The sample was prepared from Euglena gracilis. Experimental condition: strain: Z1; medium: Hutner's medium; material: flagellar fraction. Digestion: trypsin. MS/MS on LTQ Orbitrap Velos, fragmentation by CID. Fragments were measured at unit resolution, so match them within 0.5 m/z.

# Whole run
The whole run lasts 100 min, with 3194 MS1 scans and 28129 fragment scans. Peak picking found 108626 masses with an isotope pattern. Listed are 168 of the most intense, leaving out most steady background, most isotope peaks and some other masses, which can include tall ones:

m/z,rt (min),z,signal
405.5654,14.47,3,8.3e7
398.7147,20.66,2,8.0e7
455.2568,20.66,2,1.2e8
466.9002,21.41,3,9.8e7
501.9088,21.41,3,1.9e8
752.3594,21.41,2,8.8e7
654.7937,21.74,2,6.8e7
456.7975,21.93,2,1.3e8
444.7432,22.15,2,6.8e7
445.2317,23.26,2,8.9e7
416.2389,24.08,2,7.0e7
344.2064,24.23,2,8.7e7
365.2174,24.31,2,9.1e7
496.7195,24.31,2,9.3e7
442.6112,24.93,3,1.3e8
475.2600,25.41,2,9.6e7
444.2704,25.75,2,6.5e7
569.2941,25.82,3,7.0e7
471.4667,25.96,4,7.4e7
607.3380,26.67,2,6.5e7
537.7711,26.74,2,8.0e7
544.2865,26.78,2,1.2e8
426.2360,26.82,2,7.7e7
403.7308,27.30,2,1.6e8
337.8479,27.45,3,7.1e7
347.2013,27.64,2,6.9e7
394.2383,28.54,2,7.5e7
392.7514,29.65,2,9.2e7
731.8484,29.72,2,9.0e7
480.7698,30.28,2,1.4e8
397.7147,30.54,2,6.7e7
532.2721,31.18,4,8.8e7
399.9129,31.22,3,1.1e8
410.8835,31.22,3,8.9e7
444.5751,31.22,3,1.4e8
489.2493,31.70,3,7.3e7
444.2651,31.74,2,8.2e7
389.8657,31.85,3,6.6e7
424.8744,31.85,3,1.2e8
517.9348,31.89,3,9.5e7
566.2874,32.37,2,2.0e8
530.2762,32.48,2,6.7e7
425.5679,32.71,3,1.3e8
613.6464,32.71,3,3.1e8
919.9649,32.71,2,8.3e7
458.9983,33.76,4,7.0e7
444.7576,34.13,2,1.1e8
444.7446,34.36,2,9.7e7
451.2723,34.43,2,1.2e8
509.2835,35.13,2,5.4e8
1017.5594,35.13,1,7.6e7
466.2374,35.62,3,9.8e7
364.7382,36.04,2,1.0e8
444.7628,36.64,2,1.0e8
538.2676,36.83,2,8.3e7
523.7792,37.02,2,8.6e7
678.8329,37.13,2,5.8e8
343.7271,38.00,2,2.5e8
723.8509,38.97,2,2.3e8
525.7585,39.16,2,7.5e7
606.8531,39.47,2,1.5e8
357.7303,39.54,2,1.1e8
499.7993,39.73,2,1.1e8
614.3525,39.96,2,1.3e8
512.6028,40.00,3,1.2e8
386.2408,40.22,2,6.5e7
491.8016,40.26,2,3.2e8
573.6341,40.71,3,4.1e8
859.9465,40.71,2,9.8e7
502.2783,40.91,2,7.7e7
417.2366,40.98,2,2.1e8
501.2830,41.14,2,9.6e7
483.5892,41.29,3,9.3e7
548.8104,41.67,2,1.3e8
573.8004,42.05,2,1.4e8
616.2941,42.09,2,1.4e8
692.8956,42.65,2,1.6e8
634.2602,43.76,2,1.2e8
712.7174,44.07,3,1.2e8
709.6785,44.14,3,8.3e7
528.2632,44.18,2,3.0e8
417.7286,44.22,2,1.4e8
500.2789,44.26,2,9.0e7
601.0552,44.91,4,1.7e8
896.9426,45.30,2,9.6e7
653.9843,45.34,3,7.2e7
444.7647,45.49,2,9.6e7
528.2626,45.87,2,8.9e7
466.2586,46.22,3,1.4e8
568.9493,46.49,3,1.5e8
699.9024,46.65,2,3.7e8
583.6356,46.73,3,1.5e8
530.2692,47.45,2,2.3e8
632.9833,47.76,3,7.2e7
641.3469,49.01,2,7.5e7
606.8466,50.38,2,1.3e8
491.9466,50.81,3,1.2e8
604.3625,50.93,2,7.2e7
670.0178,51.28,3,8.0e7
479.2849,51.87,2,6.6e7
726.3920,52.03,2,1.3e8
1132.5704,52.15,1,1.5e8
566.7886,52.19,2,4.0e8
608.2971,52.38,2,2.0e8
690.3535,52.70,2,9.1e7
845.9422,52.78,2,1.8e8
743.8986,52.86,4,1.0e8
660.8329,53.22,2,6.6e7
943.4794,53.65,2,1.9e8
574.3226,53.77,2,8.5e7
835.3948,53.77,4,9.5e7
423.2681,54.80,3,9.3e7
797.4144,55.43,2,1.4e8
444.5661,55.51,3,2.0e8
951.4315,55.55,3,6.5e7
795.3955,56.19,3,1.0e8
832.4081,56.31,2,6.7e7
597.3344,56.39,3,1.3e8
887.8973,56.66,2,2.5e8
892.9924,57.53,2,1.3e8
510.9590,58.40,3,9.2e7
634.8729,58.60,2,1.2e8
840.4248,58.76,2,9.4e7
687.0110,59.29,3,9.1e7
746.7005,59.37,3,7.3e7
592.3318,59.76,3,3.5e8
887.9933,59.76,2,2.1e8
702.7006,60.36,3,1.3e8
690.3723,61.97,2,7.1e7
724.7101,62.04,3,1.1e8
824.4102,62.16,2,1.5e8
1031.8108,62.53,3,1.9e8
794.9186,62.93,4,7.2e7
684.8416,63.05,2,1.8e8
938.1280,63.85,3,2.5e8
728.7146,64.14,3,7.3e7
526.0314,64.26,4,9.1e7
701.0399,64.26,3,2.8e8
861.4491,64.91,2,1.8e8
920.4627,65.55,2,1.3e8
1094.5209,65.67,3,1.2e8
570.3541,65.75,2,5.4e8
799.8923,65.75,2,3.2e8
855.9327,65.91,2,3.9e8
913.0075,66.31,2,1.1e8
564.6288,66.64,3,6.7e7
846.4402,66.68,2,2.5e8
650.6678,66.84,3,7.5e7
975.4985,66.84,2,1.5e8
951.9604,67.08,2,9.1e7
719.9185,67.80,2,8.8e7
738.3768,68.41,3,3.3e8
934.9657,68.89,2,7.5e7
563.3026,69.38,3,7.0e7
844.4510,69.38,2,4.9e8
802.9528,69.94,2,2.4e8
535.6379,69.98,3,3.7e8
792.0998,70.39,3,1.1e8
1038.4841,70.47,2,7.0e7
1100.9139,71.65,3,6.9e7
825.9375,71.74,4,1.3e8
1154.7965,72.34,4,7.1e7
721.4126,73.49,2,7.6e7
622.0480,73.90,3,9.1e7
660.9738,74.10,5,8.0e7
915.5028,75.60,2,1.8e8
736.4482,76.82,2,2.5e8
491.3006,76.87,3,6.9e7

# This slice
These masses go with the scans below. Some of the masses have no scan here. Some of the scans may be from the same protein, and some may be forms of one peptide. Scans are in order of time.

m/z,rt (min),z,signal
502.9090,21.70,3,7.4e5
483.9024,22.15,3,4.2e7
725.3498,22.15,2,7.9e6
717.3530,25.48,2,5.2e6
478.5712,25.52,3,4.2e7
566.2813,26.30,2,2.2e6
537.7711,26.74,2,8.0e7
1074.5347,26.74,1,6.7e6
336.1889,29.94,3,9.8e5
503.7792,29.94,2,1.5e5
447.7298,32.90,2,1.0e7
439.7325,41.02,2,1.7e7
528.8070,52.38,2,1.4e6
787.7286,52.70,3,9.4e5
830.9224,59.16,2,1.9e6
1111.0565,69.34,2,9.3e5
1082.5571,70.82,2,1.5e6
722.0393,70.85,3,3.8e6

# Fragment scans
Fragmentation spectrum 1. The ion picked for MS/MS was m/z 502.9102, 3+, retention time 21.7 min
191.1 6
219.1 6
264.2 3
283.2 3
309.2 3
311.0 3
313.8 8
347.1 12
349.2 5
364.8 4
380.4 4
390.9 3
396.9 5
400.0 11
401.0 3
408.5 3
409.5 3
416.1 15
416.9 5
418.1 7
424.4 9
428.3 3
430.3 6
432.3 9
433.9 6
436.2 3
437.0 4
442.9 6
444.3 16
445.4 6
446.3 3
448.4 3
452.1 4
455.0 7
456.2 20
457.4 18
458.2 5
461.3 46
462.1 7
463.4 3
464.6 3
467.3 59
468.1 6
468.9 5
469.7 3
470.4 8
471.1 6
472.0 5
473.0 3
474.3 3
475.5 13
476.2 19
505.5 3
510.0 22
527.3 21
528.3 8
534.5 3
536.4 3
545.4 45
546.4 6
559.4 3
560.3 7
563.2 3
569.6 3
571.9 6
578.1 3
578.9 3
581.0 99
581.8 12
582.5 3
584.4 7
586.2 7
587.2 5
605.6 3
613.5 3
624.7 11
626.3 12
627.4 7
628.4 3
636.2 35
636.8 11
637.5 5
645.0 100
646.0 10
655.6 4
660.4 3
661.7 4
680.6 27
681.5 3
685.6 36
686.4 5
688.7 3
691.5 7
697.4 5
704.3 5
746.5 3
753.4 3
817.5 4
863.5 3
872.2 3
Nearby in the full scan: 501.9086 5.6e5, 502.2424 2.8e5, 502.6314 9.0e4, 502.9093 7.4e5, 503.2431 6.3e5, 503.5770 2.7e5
Best match: M(+15.99)AQAAGYTAVASH(+57.02)R
ID confidence: 0.70
Ion assignments: 456.2 y3 +SH(+57.02)R, 527.3 y4 +A, 626.3 y5 +V, 313.8 y5^2, 697.4 y6 +A, 510.0 y9^2 +GYT, 545.4 y10^2 +A, 581.0 y11^2 +A, 645.0 y12^2 +Q, 680.6 y13^2 +A, 219.1 b2 +M(+15.99)A, 347.1 b3 +Q, 418.1 b4 +A, 432.3 b9-H2O^2, 400.0 y7^2 or b4-H2O, 528.3 y4 isotope, 627.4 y5 isotope

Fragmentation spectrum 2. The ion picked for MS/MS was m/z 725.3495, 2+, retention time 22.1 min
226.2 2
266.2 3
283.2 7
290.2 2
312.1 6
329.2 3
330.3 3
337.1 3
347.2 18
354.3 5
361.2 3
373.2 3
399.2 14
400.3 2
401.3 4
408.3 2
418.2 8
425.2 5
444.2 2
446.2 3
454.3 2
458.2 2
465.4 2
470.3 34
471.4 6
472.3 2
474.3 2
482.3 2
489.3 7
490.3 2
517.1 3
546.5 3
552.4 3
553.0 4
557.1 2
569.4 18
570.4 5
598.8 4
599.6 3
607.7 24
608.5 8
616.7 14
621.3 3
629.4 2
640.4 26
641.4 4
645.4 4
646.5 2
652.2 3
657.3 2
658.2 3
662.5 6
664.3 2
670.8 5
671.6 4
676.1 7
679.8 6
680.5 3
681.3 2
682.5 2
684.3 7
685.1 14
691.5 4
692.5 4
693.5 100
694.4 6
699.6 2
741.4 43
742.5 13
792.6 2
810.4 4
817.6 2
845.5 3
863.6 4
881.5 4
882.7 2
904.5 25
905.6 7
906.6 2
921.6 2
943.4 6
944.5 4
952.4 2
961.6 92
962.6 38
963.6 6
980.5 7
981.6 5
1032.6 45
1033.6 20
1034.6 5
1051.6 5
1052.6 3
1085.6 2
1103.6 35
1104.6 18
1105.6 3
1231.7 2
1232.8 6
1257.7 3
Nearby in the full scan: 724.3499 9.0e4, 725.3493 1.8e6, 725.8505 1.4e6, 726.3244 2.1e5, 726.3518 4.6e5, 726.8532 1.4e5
Best match: M(+15.99)AQAAGYTAVASHR
ID confidence: 0.99
Ion assignments: 399.2 y3 +SHR, 470.3 y4 +A, 569.4 y5 +V, 640.4 y6 +A, 741.4 y7 +T, 904.5 y8 +Y, 961.6 y9 +G, 1032.6 y10 +A, 1103.6 y11 +A, 1231.7 y12 +Q, 616.7 y12^2, 347.2 b3 +M(+15.99)AQ, 418.2 b4 +A, 489.3 b5 +A, 810.4 b8 +GYT, 881.5 b9 +A, 980.5 b10 +V, 1051.6 b11 +A, 1085.6 y11-H2O, 329.2 b3-H2O, 401.3 b4-NH3, 1257.7 b13-H2O, 490.3 b5 isotope, 570.4 y5 isotope, 641.4 y6 isotope, 742.5 y7 isotope, 882.7 b9 isotope, 905.6 y8 isotope, 962.6 y9 isotope, 981.6 b10 isotope, 1052.6 b11 isotope, 1104.6 y11 isotope

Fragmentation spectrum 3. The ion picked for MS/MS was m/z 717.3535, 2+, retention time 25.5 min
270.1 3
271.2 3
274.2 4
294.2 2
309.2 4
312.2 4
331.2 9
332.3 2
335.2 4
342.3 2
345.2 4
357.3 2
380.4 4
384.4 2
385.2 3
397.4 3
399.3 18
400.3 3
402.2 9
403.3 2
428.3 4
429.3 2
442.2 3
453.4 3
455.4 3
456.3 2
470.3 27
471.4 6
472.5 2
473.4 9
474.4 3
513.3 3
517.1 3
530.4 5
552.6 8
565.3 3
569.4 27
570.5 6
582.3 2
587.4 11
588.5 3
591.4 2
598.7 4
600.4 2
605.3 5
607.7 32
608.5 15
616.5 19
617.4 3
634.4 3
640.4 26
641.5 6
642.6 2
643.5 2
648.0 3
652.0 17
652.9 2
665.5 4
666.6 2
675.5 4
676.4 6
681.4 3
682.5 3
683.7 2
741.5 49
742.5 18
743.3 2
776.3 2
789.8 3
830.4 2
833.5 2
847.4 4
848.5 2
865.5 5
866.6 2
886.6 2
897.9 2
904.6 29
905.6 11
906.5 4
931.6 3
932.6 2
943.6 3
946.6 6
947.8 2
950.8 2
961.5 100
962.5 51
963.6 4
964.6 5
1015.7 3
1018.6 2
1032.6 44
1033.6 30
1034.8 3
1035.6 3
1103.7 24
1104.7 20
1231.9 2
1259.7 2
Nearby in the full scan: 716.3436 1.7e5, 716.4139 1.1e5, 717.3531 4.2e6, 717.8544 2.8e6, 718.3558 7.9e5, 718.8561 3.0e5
Compared with scan 2, the neutral mass is about 15.99 Da lighter. Shared peaks include that scan's y5, y6, y7, y8, y9, y10, y11 and y12^2. Moved by the same mass: scan 2's b3 to 331.2, b4 to 402.2, b5 to 473.4, b9 to 865.5, b10 to 964.6.
Best match: MAQAAGYTAVASHR
ID confidence: 0.99
Ion assignments: 312.2 y2 +HR, 399.3 y3 +S, 470.3 y4 +A, 569.4 y5 +V, 640.4 y6 +A, 741.5 y7 +T, 904.6 y8 +Y, 961.5 y9 +G, 1032.6 y10 +A, 1103.7 y11 +A, 552.6 y11^2, 616.5 y12^2 +Q, 652.0 y13^2 +A, 331.2 b3 +MAQ, 402.2 b4 +A, 473.4 b5 +A, 530.4 b6 +G, 865.5 b9 +YTA, 964.6 b10 +V, 1035.6 b11 +A, 1259.7 b13 +SH, 294.2 y2-H2O, 886.6 y8-H2O, 943.6 y9-H2O, 385.2 b4-NH3, 455.4 b5-H2O, 513.3 b6-NH3, 676.4 b7-NH3, 847.4 b9-H2O, 946.6 b10-H2O, 1018.6 b11-NH3, 400.3 y3 isotope, 403.3 b4 isotope, 471.4 y4 isotope, 474.4 b5 isotope, 570.5 y5 isotope, 641.5 y6 isotope, 742.5 y7 isotope, 866.6 b9 isotope, 905.6 y8 isotope, 962.5 y9 isotope, 1033.6 y10 isotope, 1104.7 y11 isotope

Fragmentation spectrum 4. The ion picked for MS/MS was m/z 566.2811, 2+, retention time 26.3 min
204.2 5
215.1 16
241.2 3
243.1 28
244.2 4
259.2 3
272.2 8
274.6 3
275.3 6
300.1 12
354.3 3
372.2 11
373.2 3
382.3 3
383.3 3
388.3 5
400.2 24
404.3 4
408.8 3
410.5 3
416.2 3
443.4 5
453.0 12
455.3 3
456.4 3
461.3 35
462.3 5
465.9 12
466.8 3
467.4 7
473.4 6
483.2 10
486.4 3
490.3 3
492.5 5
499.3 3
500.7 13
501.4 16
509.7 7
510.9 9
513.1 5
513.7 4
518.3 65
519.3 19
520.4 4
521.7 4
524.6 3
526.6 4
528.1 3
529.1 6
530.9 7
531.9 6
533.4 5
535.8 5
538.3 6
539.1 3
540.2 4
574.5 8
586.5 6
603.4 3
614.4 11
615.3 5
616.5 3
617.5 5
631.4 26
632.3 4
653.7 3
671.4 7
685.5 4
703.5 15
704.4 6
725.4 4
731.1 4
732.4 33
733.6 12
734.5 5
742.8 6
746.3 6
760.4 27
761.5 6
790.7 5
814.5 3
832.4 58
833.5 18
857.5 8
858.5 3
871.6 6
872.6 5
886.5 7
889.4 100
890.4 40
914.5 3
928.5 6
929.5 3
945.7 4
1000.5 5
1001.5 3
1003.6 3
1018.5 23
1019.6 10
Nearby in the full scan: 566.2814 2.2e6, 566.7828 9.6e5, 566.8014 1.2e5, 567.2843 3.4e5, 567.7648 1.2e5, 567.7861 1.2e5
Best match: none found

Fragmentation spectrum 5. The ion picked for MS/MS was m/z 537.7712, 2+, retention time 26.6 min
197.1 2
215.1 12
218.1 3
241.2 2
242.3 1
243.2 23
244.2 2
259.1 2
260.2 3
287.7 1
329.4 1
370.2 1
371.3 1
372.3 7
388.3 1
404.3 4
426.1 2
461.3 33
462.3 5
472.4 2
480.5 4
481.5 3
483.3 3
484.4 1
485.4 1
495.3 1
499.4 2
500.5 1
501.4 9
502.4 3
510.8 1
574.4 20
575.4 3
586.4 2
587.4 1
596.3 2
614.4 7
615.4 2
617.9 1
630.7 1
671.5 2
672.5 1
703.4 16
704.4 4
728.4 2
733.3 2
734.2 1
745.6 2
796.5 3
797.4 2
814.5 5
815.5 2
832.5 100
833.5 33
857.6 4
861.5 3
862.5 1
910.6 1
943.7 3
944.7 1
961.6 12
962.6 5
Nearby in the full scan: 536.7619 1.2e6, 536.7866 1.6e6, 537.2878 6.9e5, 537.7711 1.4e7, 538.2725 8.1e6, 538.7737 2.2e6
Best match: IEEELGGEAK
ID confidence: 0.99
Ion assignments: 218.1 y2 +AK, 404.3 y4 +GE, 461.3 y5 +G, 574.4 y6 +L, 703.4 y7 +E, 832.5 y8 +E, 961.6 y9 +E, 243.2 b2 +IE, 372.3 b3 +E, 501.4 b4 +E, 614.4 b5 +L, 728.4 b7 +GG, 857.6 b8 +E, 814.5 y8-H2O, 483.3 b4-H2O, 596.3 b5-H2O, 215.1 a2, 586.4 a5, 462.3 y5 isotope, 502.4 b4 isotope, 575.4 y6 isotope, 615.4 b5 isotope, 704.4 y7 isotope, 833.5 y8 isotope, 962.6 y9 isotope

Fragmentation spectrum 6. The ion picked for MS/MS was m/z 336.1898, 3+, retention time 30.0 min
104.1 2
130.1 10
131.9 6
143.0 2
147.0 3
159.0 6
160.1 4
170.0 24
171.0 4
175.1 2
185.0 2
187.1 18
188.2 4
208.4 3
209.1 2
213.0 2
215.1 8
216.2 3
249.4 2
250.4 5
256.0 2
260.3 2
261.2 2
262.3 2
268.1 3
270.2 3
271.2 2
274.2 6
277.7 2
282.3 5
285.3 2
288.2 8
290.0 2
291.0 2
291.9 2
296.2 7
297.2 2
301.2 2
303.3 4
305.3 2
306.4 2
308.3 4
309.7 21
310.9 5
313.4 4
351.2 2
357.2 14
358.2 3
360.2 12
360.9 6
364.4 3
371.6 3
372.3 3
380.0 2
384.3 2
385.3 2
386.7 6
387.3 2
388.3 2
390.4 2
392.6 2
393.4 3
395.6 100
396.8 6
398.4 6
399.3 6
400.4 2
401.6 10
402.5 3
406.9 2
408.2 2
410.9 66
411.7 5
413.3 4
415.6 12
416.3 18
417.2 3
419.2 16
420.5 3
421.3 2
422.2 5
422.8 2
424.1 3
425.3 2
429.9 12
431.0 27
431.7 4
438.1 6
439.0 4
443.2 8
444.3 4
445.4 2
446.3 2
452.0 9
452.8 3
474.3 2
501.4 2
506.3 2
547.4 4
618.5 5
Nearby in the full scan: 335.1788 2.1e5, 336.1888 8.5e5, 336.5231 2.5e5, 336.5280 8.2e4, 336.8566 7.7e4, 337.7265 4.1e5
Best match: WTTAMLRK
ID confidence: 0.98
Ion assignments: 147.0 y1 +K, 303.3 y2 +R, 416.3 y3 +L, 547.4 y4 +M, 309.7 y5^2 +A, 360.2 y6^2 +T, 410.9 y7^2 +T, 288.2 b2 +WT, 431.0 b7^2, 130.1 y1-NH3, 417.2 y3 isotope

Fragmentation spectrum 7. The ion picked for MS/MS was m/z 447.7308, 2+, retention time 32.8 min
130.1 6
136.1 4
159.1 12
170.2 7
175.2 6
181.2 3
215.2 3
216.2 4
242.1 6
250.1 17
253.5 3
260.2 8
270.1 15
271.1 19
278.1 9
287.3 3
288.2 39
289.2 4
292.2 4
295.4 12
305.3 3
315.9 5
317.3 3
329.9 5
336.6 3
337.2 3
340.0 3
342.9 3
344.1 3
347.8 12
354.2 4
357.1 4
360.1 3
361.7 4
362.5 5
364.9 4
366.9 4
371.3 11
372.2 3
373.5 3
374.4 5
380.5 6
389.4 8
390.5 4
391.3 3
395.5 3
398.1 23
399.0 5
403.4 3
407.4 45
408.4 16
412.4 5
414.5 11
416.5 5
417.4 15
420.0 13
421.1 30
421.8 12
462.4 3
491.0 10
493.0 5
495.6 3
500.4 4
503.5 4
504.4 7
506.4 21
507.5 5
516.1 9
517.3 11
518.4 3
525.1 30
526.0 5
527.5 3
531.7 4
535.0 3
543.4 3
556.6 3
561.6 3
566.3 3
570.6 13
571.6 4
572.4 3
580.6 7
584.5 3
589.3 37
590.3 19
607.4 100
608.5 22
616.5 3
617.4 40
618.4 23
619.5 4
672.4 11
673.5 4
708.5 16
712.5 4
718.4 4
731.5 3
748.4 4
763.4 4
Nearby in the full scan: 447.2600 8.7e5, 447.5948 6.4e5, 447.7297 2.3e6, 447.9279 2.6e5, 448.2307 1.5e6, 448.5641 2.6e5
Best match: WTTAM(+15.99)LR
ID confidence: 0.40
Ion assignments: 175.2 y1 +R, 506.4 y4 +AM(+15.99)L, 607.4 y5 +T, 708.5 y6 +T, 417.4 y3-H2O, 270.1 b2-H2O, 371.3 b3-H2O, 589.3 b5-H2O, 260.2 a2, 288.2 b2 or y2, 372.2 b3-H2O isotope, 507.5 y4 isotope, 590.3 b5-H2O isotope, 608.5 y5 isotope

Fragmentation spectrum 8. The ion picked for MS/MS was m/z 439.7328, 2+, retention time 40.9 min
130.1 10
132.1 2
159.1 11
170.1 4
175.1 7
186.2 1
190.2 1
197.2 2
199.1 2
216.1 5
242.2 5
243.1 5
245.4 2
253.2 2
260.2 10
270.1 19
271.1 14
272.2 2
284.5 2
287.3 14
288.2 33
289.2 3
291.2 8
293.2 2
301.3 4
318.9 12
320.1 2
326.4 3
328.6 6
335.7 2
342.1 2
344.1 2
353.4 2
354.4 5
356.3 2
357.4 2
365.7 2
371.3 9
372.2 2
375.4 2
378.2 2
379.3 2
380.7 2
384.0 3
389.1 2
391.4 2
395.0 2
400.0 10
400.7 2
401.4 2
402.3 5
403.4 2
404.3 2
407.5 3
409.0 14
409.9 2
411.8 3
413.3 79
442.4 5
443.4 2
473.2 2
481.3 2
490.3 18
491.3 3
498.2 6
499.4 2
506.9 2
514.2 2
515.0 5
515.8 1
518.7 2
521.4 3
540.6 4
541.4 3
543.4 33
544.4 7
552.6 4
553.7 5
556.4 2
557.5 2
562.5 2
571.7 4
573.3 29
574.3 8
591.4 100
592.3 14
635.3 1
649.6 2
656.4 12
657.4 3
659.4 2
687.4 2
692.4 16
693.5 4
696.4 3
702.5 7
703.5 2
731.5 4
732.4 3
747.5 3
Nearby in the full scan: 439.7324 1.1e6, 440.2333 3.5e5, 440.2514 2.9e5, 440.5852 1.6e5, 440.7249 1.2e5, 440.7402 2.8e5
Best match: WTTAMLR
ID confidence: 0.45
Ion assignments: 175.1 y1 +R, 490.3 y4 +AML, 591.4 y5 +T, 692.4 y6 +T, 389.1 b3 +WTT, 287.3 y5-H2O^2, 270.1 b2-H2O, 371.3 b3-H2O, 260.2 a2, 288.2 b2 or y2, 573.3 y5-H2O or b5-H2O, 372.2 b3-H2O isotope, 491.3 y4 isotope, 592.3 y5 isotope, 693.5 y6 isotope

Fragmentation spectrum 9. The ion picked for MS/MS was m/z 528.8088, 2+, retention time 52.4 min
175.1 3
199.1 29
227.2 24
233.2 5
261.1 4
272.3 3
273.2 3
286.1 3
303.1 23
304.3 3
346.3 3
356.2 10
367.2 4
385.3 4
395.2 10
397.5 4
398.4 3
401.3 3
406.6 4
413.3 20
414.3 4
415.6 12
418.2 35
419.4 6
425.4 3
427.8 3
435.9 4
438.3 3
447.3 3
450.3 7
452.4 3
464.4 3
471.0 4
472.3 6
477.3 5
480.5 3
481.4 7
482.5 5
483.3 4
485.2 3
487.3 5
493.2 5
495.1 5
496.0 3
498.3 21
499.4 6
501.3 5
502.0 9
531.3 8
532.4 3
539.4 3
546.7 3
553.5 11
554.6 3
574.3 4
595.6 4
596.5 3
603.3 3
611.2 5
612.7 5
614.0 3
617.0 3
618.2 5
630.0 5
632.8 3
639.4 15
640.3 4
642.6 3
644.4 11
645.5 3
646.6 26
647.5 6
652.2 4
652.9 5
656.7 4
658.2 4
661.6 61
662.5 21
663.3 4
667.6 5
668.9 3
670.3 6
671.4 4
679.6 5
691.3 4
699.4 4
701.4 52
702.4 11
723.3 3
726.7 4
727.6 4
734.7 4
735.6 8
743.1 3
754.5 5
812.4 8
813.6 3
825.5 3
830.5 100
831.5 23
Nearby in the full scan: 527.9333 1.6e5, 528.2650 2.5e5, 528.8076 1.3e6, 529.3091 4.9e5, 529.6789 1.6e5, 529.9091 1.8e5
Best match: LIEGILDAGR
ID confidence: 0.99
Ion assignments: 175.1 y1 +R, 303.1 y3 +AG, 418.2 y4 +D, 531.3 y5 +L, 644.4 y6 +I, 701.4 y7 +G, 830.5 y8 +E, 227.2 b2 +LI, 356.2 b3 +E, 413.3 b4 +G, 639.4 b6 +IL, 754.5 b7 +D, 825.5 b8 +A, 286.1 y3-NH3, 812.4 y8-H2O, 395.2 b4-H2O, 199.1 a2, 385.3 a4, 498.3 a5, 414.3 b4 isotope, 419.4 y4 isotope, 532.4 y5 isotope, 640.3 b6 isotope, 645.5 y6 isotope, 702.4 y7 isotope, 813.6 y8-H2O isotope, 831.5 y8 isotope

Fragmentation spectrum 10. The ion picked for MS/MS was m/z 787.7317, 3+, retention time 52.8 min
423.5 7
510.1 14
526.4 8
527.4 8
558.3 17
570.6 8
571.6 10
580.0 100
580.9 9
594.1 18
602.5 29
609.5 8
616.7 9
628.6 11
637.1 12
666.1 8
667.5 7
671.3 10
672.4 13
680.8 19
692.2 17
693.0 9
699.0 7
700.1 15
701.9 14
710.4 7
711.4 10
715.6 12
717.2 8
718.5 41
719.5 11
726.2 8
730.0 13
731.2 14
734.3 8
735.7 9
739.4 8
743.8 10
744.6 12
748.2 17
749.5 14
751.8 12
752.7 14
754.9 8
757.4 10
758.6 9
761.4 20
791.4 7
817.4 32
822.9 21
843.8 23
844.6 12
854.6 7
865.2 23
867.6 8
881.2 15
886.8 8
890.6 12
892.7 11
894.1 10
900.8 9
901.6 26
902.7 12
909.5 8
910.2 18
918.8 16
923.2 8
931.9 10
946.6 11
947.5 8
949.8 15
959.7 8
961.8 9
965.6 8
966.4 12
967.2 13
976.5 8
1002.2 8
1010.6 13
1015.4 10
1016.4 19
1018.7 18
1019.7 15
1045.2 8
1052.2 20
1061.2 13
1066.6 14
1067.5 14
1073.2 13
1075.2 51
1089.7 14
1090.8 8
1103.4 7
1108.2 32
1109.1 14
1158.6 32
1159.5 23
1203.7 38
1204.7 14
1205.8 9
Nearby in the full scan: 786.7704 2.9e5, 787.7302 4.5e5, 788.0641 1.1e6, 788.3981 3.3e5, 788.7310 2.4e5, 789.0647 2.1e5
Best match: VLEALQHVQANPDEVC(+57.02)PAGWK
ID confidence: 0.99
Ion assignments: 558.3 y5, 718.5 y6 +C(+57.02), 817.4 y7 +V, 946.6 y8 +E, 1158.6 y10 +PD, 580.0 y10^2, 637.1 y11^2 +N, 672.4 y12^2 +A, 854.6 y15^2 +HVQ, 1010.6 y18^2 +ALQ, 1075.2 y19^2 +E, 526.4 b5, 791.4 b7 +QH, 890.6 b8 +V, 1018.7 b9 +Q, 510.1 b9^2, 1203.7 b11 +AN, 602.5 b11^2, 1108.2 b20^2, 719.5 y6 isotope, 947.5 y8 isotope, 1019.7 b9 isotope, 1159.5 y10 isotope, 1204.7 b11 isotope

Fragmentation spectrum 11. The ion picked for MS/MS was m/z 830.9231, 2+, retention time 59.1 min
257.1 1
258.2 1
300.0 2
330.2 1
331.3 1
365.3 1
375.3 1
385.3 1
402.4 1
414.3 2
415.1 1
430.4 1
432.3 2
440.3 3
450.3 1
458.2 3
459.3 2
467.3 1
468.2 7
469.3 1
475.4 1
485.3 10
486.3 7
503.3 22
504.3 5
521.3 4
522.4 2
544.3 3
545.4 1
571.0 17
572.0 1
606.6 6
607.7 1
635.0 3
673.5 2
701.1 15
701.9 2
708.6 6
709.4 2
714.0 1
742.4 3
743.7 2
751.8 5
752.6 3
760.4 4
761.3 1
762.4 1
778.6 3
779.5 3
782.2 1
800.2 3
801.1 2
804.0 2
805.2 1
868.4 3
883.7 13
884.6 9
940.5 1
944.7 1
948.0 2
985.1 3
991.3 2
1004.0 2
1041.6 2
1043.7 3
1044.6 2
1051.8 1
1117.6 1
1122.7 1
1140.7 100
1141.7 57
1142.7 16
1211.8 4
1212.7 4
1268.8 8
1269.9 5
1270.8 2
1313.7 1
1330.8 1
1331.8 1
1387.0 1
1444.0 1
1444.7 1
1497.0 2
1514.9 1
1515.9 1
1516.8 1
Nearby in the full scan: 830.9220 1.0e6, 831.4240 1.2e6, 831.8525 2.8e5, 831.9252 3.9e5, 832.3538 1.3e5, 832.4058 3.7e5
Best match: GTSFGAPC(+57.02)PLENVLAK
ID confidence: 0.99
Ion assignments: 544.3 y5, 883.7 y8 +PLE, 1043.7 y9 +C(+57.02), 1140.7 y10 +P, 571.0 y10^2, 1211.8 y11 +A, 606.6 y11^2, 1268.8 y12 +G, 635.0 y12^2, 708.6 y13^2 +F, 521.3 b6, 778.6 b8 +PC(+57.02), 503.3 b6-H2O, 760.4 b8-H2O, 545.4 y5 isotope, 761.3 b8-H2O isotope, 884.6 y8 isotope, 1044.6 y9 isotope, 1141.7 y10 isotope, 1212.7 y11 isotope, 1269.9 y12 isotope

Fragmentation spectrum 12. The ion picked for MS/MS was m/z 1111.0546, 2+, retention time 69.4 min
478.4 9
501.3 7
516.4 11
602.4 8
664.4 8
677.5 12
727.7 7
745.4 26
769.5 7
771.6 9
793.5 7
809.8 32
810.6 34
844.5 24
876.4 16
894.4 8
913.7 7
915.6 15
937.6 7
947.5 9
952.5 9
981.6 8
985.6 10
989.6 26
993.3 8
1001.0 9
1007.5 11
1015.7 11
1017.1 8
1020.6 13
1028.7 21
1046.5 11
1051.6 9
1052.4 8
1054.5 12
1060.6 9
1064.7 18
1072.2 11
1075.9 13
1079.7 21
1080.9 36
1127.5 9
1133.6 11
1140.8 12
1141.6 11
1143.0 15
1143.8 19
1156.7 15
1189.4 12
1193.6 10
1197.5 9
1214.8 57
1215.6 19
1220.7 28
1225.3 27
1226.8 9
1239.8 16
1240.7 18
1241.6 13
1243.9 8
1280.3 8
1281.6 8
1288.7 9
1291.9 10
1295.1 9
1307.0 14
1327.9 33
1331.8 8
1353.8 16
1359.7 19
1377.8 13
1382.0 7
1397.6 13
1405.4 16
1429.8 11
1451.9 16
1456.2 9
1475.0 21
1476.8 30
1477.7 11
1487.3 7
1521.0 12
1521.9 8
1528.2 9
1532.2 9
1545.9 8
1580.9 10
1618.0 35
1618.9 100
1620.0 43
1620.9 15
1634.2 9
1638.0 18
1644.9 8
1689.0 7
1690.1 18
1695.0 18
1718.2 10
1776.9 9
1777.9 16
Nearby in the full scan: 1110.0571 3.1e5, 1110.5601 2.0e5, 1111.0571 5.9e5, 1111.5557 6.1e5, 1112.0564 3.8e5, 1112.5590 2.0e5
Best match: SGETED(+57.02)AFIADLAVGTAAGQIK
ID confidence: 0.50
Next best: SGETE(+57.02)DAFIADLAVGTAAGQIK [0.20]; SGE(+57.02)TEDAFIADLAVGTAAGQIK [0.20]
The fragments leave the site open.
Ion assignments (top candidate): 516.4 y5, 745.4 y8 +GTA, 844.5 y9 +V, 915.6 y10 +A, 1028.7 y11 +L, 1143.8 y12 +D, 1214.8 y13 +A, 1327.9 y14 +I, 1475.0 y15 +F, 1545.9 y16 +A, 894.4 b8, 1007.5 b9 +I, 1193.6 b11 +AD, 1377.8 b13 +LA, 1476.8 b14 +V, 1776.9 b18, 876.4 b8-H2O, 989.6 b9-H2O, 1060.6 b10-H2O, 1288.7 b12-H2O, 1359.7 b13-H2O, 1215.6 y13 isotope, 1477.7 b14 isotope

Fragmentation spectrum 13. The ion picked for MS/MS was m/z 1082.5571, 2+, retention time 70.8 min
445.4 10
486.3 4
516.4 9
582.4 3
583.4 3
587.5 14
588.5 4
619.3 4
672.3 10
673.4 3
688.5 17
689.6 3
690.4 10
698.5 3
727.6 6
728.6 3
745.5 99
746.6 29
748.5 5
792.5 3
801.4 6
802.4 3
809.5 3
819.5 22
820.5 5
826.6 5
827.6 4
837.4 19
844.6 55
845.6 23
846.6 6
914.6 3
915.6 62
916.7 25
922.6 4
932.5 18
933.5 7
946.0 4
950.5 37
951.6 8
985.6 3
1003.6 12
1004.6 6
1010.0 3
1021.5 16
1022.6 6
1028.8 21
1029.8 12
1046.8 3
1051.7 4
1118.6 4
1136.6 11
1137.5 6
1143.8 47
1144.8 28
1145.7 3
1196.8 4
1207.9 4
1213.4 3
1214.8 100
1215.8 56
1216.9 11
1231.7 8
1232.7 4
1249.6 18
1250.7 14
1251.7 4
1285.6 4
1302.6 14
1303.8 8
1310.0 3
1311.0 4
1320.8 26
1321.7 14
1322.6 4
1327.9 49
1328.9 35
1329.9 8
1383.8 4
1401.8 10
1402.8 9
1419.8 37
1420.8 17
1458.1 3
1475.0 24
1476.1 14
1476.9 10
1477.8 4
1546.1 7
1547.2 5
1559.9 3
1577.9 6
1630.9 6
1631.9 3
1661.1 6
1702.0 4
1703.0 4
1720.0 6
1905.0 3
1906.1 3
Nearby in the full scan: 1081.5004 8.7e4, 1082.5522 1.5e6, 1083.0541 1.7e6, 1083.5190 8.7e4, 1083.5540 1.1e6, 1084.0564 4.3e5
Best match: SGETEDAFIADLAVGTAAGQIK
ID confidence: 0.90
Ion assignments: 445.4 y4, 516.4 y5 +A, 587.5 y6 +A, 688.5 y7 +T, 745.5 y8 +G, 844.6 y9 +V, 915.6 y10 +A, 1028.8 y11 +L, 1143.8 y12 +D, 1214.8 y13 +A, 1327.9 y14 +I, 1475.0 y15 +F, 1546.1 y16 +A, 1661.1 y17 +D, 619.3 b6, 690.4 b7 +A, 837.4 b8 +F, 950.5 b9 +I, 1021.5 b10 +A, 1136.6 b11 +D, 1249.6 b12 +L, 1320.8 b13 +A, 1419.8 b14 +V, 1577.9 b16 +GT, 1720.0 b18 +AA, 1905.0 b20 +GQ, 826.6 y9-H2O, 1196.8 y13-H2O, 486.3 b5-H2O, 672.3 b7-H2O, 819.5 b8-H2O, 932.5 b9-H2O, 1003.6 b10-H2O, 1118.6 b11-H2O, 1231.7 b12-H2O, 1302.6 b13-H2O, 1401.8 b14-H2O, 1559.9 b16-H2O, 1630.9 b17-H2O, 1702.0 b18-H2O, 809.5 a8, 922.6 a9, 588.5 y6 isotope, 689.6 y7 isotope, 746.6 y8 isotope, 820.5 b8-H2O isotope, 845.6 y9 isotope, 916.7 y10 isotope, 951.6 b9 isotope, 1004.6 b10-H2O isotope, 1022.6 b10 isotope, 1029.8 y11 isotope, 1137.5 b11 isotope, 1144.8 y12 isotope, 1215.8 y13 isotope, 1232.7 b12-H2O isotope, 1250.7 b12 isotope, 1303.8 b13-H2O isotope, 1321.7 b13 isotope, 1328.9 y14 isotope, 1402.8 b14-H2O isotope, 1420.8 b14 isotope, 1476.1 y15 isotope, 1547.2 y16 isotope, 1631.9 b17-H2O isotope, 1703.0 b18-H2O isotope, 1906.1 b20 isotope

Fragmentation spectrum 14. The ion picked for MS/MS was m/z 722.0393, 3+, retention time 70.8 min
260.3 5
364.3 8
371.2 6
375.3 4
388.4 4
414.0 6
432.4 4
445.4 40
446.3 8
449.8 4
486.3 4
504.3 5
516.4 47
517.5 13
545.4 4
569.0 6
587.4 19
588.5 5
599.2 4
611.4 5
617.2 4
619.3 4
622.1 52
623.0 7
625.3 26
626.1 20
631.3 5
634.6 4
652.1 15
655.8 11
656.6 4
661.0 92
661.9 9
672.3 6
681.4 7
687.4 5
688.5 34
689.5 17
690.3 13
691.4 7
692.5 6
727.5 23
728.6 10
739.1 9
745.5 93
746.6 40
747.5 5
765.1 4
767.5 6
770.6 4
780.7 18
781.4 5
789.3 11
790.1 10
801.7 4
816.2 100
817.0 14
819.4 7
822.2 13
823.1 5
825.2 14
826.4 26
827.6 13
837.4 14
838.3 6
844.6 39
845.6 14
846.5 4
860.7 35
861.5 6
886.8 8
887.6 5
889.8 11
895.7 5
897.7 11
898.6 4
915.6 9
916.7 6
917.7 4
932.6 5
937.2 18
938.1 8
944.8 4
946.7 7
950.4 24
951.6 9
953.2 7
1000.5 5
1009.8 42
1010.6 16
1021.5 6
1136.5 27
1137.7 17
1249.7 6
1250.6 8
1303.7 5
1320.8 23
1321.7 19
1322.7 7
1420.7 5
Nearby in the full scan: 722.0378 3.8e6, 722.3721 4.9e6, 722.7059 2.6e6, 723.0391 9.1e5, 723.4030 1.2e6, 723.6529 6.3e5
Same neutral mass as scan 13, in a different charge state and at about the same time. Recurring here: that scan's b13, y4, y5, y6, y7, y8, y9 and y10.
Best match: SGETEDAFIADLAVGTAAGQIK
ID confidence: 0.90
Ion assignments: 260.3 y2 +IK, 388.4 y3 +Q, 445.4 y4 +G, 516.4 y5 +A, 587.4 y6 +A, 688.5 y7 +T, 745.5 y8 +G, 844.6 y9 +V, 915.6 y10 +A, 895.7 y18^2, 375.3 b4, 504.3 b5 +E, 619.3 b6 +D, 837.4 b8 +AF, 950.4 b9 +I, 1021.5 b10 +A, 1136.5 b11 +D, 569.0 b11^2, 1249.7 b12 +L, 625.3 b12^2, 1320.8 b13 +A, 661.0 b13^2, 739.1 b15^2 +VG, 789.3 b16^2 +T, 825.2 b17^2 +A, 860.7 b18^2 +A, 953.2 b20^2 +GQ, 1009.8 b21^2 +I, 727.5 y8-H2O, 822.2 y17-H2O^2, 937.2 y19-H2O^2, 486.3 b5-H2O, 672.3 b7-H2O, 819.4 b8-H2O, 932.6 b9-H2O, 652.1 b13-H2O^2, 780.7 b16-H2O^2, 816.2 b17-H2O^2, 446.3 y4 isotope, 517.5 y5 isotope, 588.5 y6 isotope, 689.5 y7 isotope, 728.6 y8-H2O isotope, 746.6 y8 isotope, 838.3 b8 isotope, 845.6 y9 isotope, 916.7 y10 isotope, 951.6 b9 isotope, 1137.7 b11 isotope, 1321.7 b13 isotope

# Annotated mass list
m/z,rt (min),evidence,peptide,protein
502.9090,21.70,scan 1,M(+15.99)AQAAGYTAVASH(+57.02)R (uncertain),"eno02, if the peptide is right"
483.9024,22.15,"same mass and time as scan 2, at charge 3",M(+15.99)AQAAGYTAVASHR,eno02
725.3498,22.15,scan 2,M(+15.99)AQAAGYTAVASHR,eno02
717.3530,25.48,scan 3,MAQAAGYTAVASHR,eno02
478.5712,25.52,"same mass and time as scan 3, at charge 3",MAQAAGYTAVASHR,eno02
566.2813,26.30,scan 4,no label,-
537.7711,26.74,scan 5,IEEELGGEAK,eno02
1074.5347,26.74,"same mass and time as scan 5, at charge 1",IEEELGGEAK,eno02
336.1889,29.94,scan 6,WTTAMLRK,eno02
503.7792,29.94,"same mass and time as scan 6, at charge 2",WTTAMLRK,eno02
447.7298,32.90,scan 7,WTTAM(+15.99)LR (only a guess),"eno02, if the peptide is right"
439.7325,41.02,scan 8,WTTAMLR (only a guess),"eno02, if the peptide is right"
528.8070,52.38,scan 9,LIEGILDAGR,"glutamate-1-semialdehyde 2,1-aminomutase (A0A1L3A3C6)"
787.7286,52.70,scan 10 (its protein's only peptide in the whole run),VLEALQHVQANPDEVC(+57.02)PAGWK,prx2 (rests on one peptide)
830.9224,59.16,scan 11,GTSFGAPC(+57.02)PLENVLAK,"glutamate-1-semialdehyde 2,1-aminomutase (A0A1L3A3C6)"
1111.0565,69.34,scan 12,SGETED(+57.02)AFIADLAVGTAAGQIK (site uncertain),eno02
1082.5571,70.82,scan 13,SGETEDAFIADLAVGTAAGQIK,eno02
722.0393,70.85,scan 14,SGETEDAFIADLAVGTAAGQIK,eno02

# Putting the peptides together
- Scans 2, 3, 5, 6, 12, 13 and 14: 4 peptides of phosphopyruvate hydratase (eno02, Q9LEK7, Euglena gracilis). These scans cover residues 360-395 and 414-431 of its 431 residues. Scans 1, 7 and 8 may belong here too.
- Scans 9 and 11: 2 peptides of glutamate-1-semialdehyde 2,1-aminomutase (A0A1L3A3C6, Euglena gracilis). These scans cover residues 212-227 and 459-468 of its 552 residues.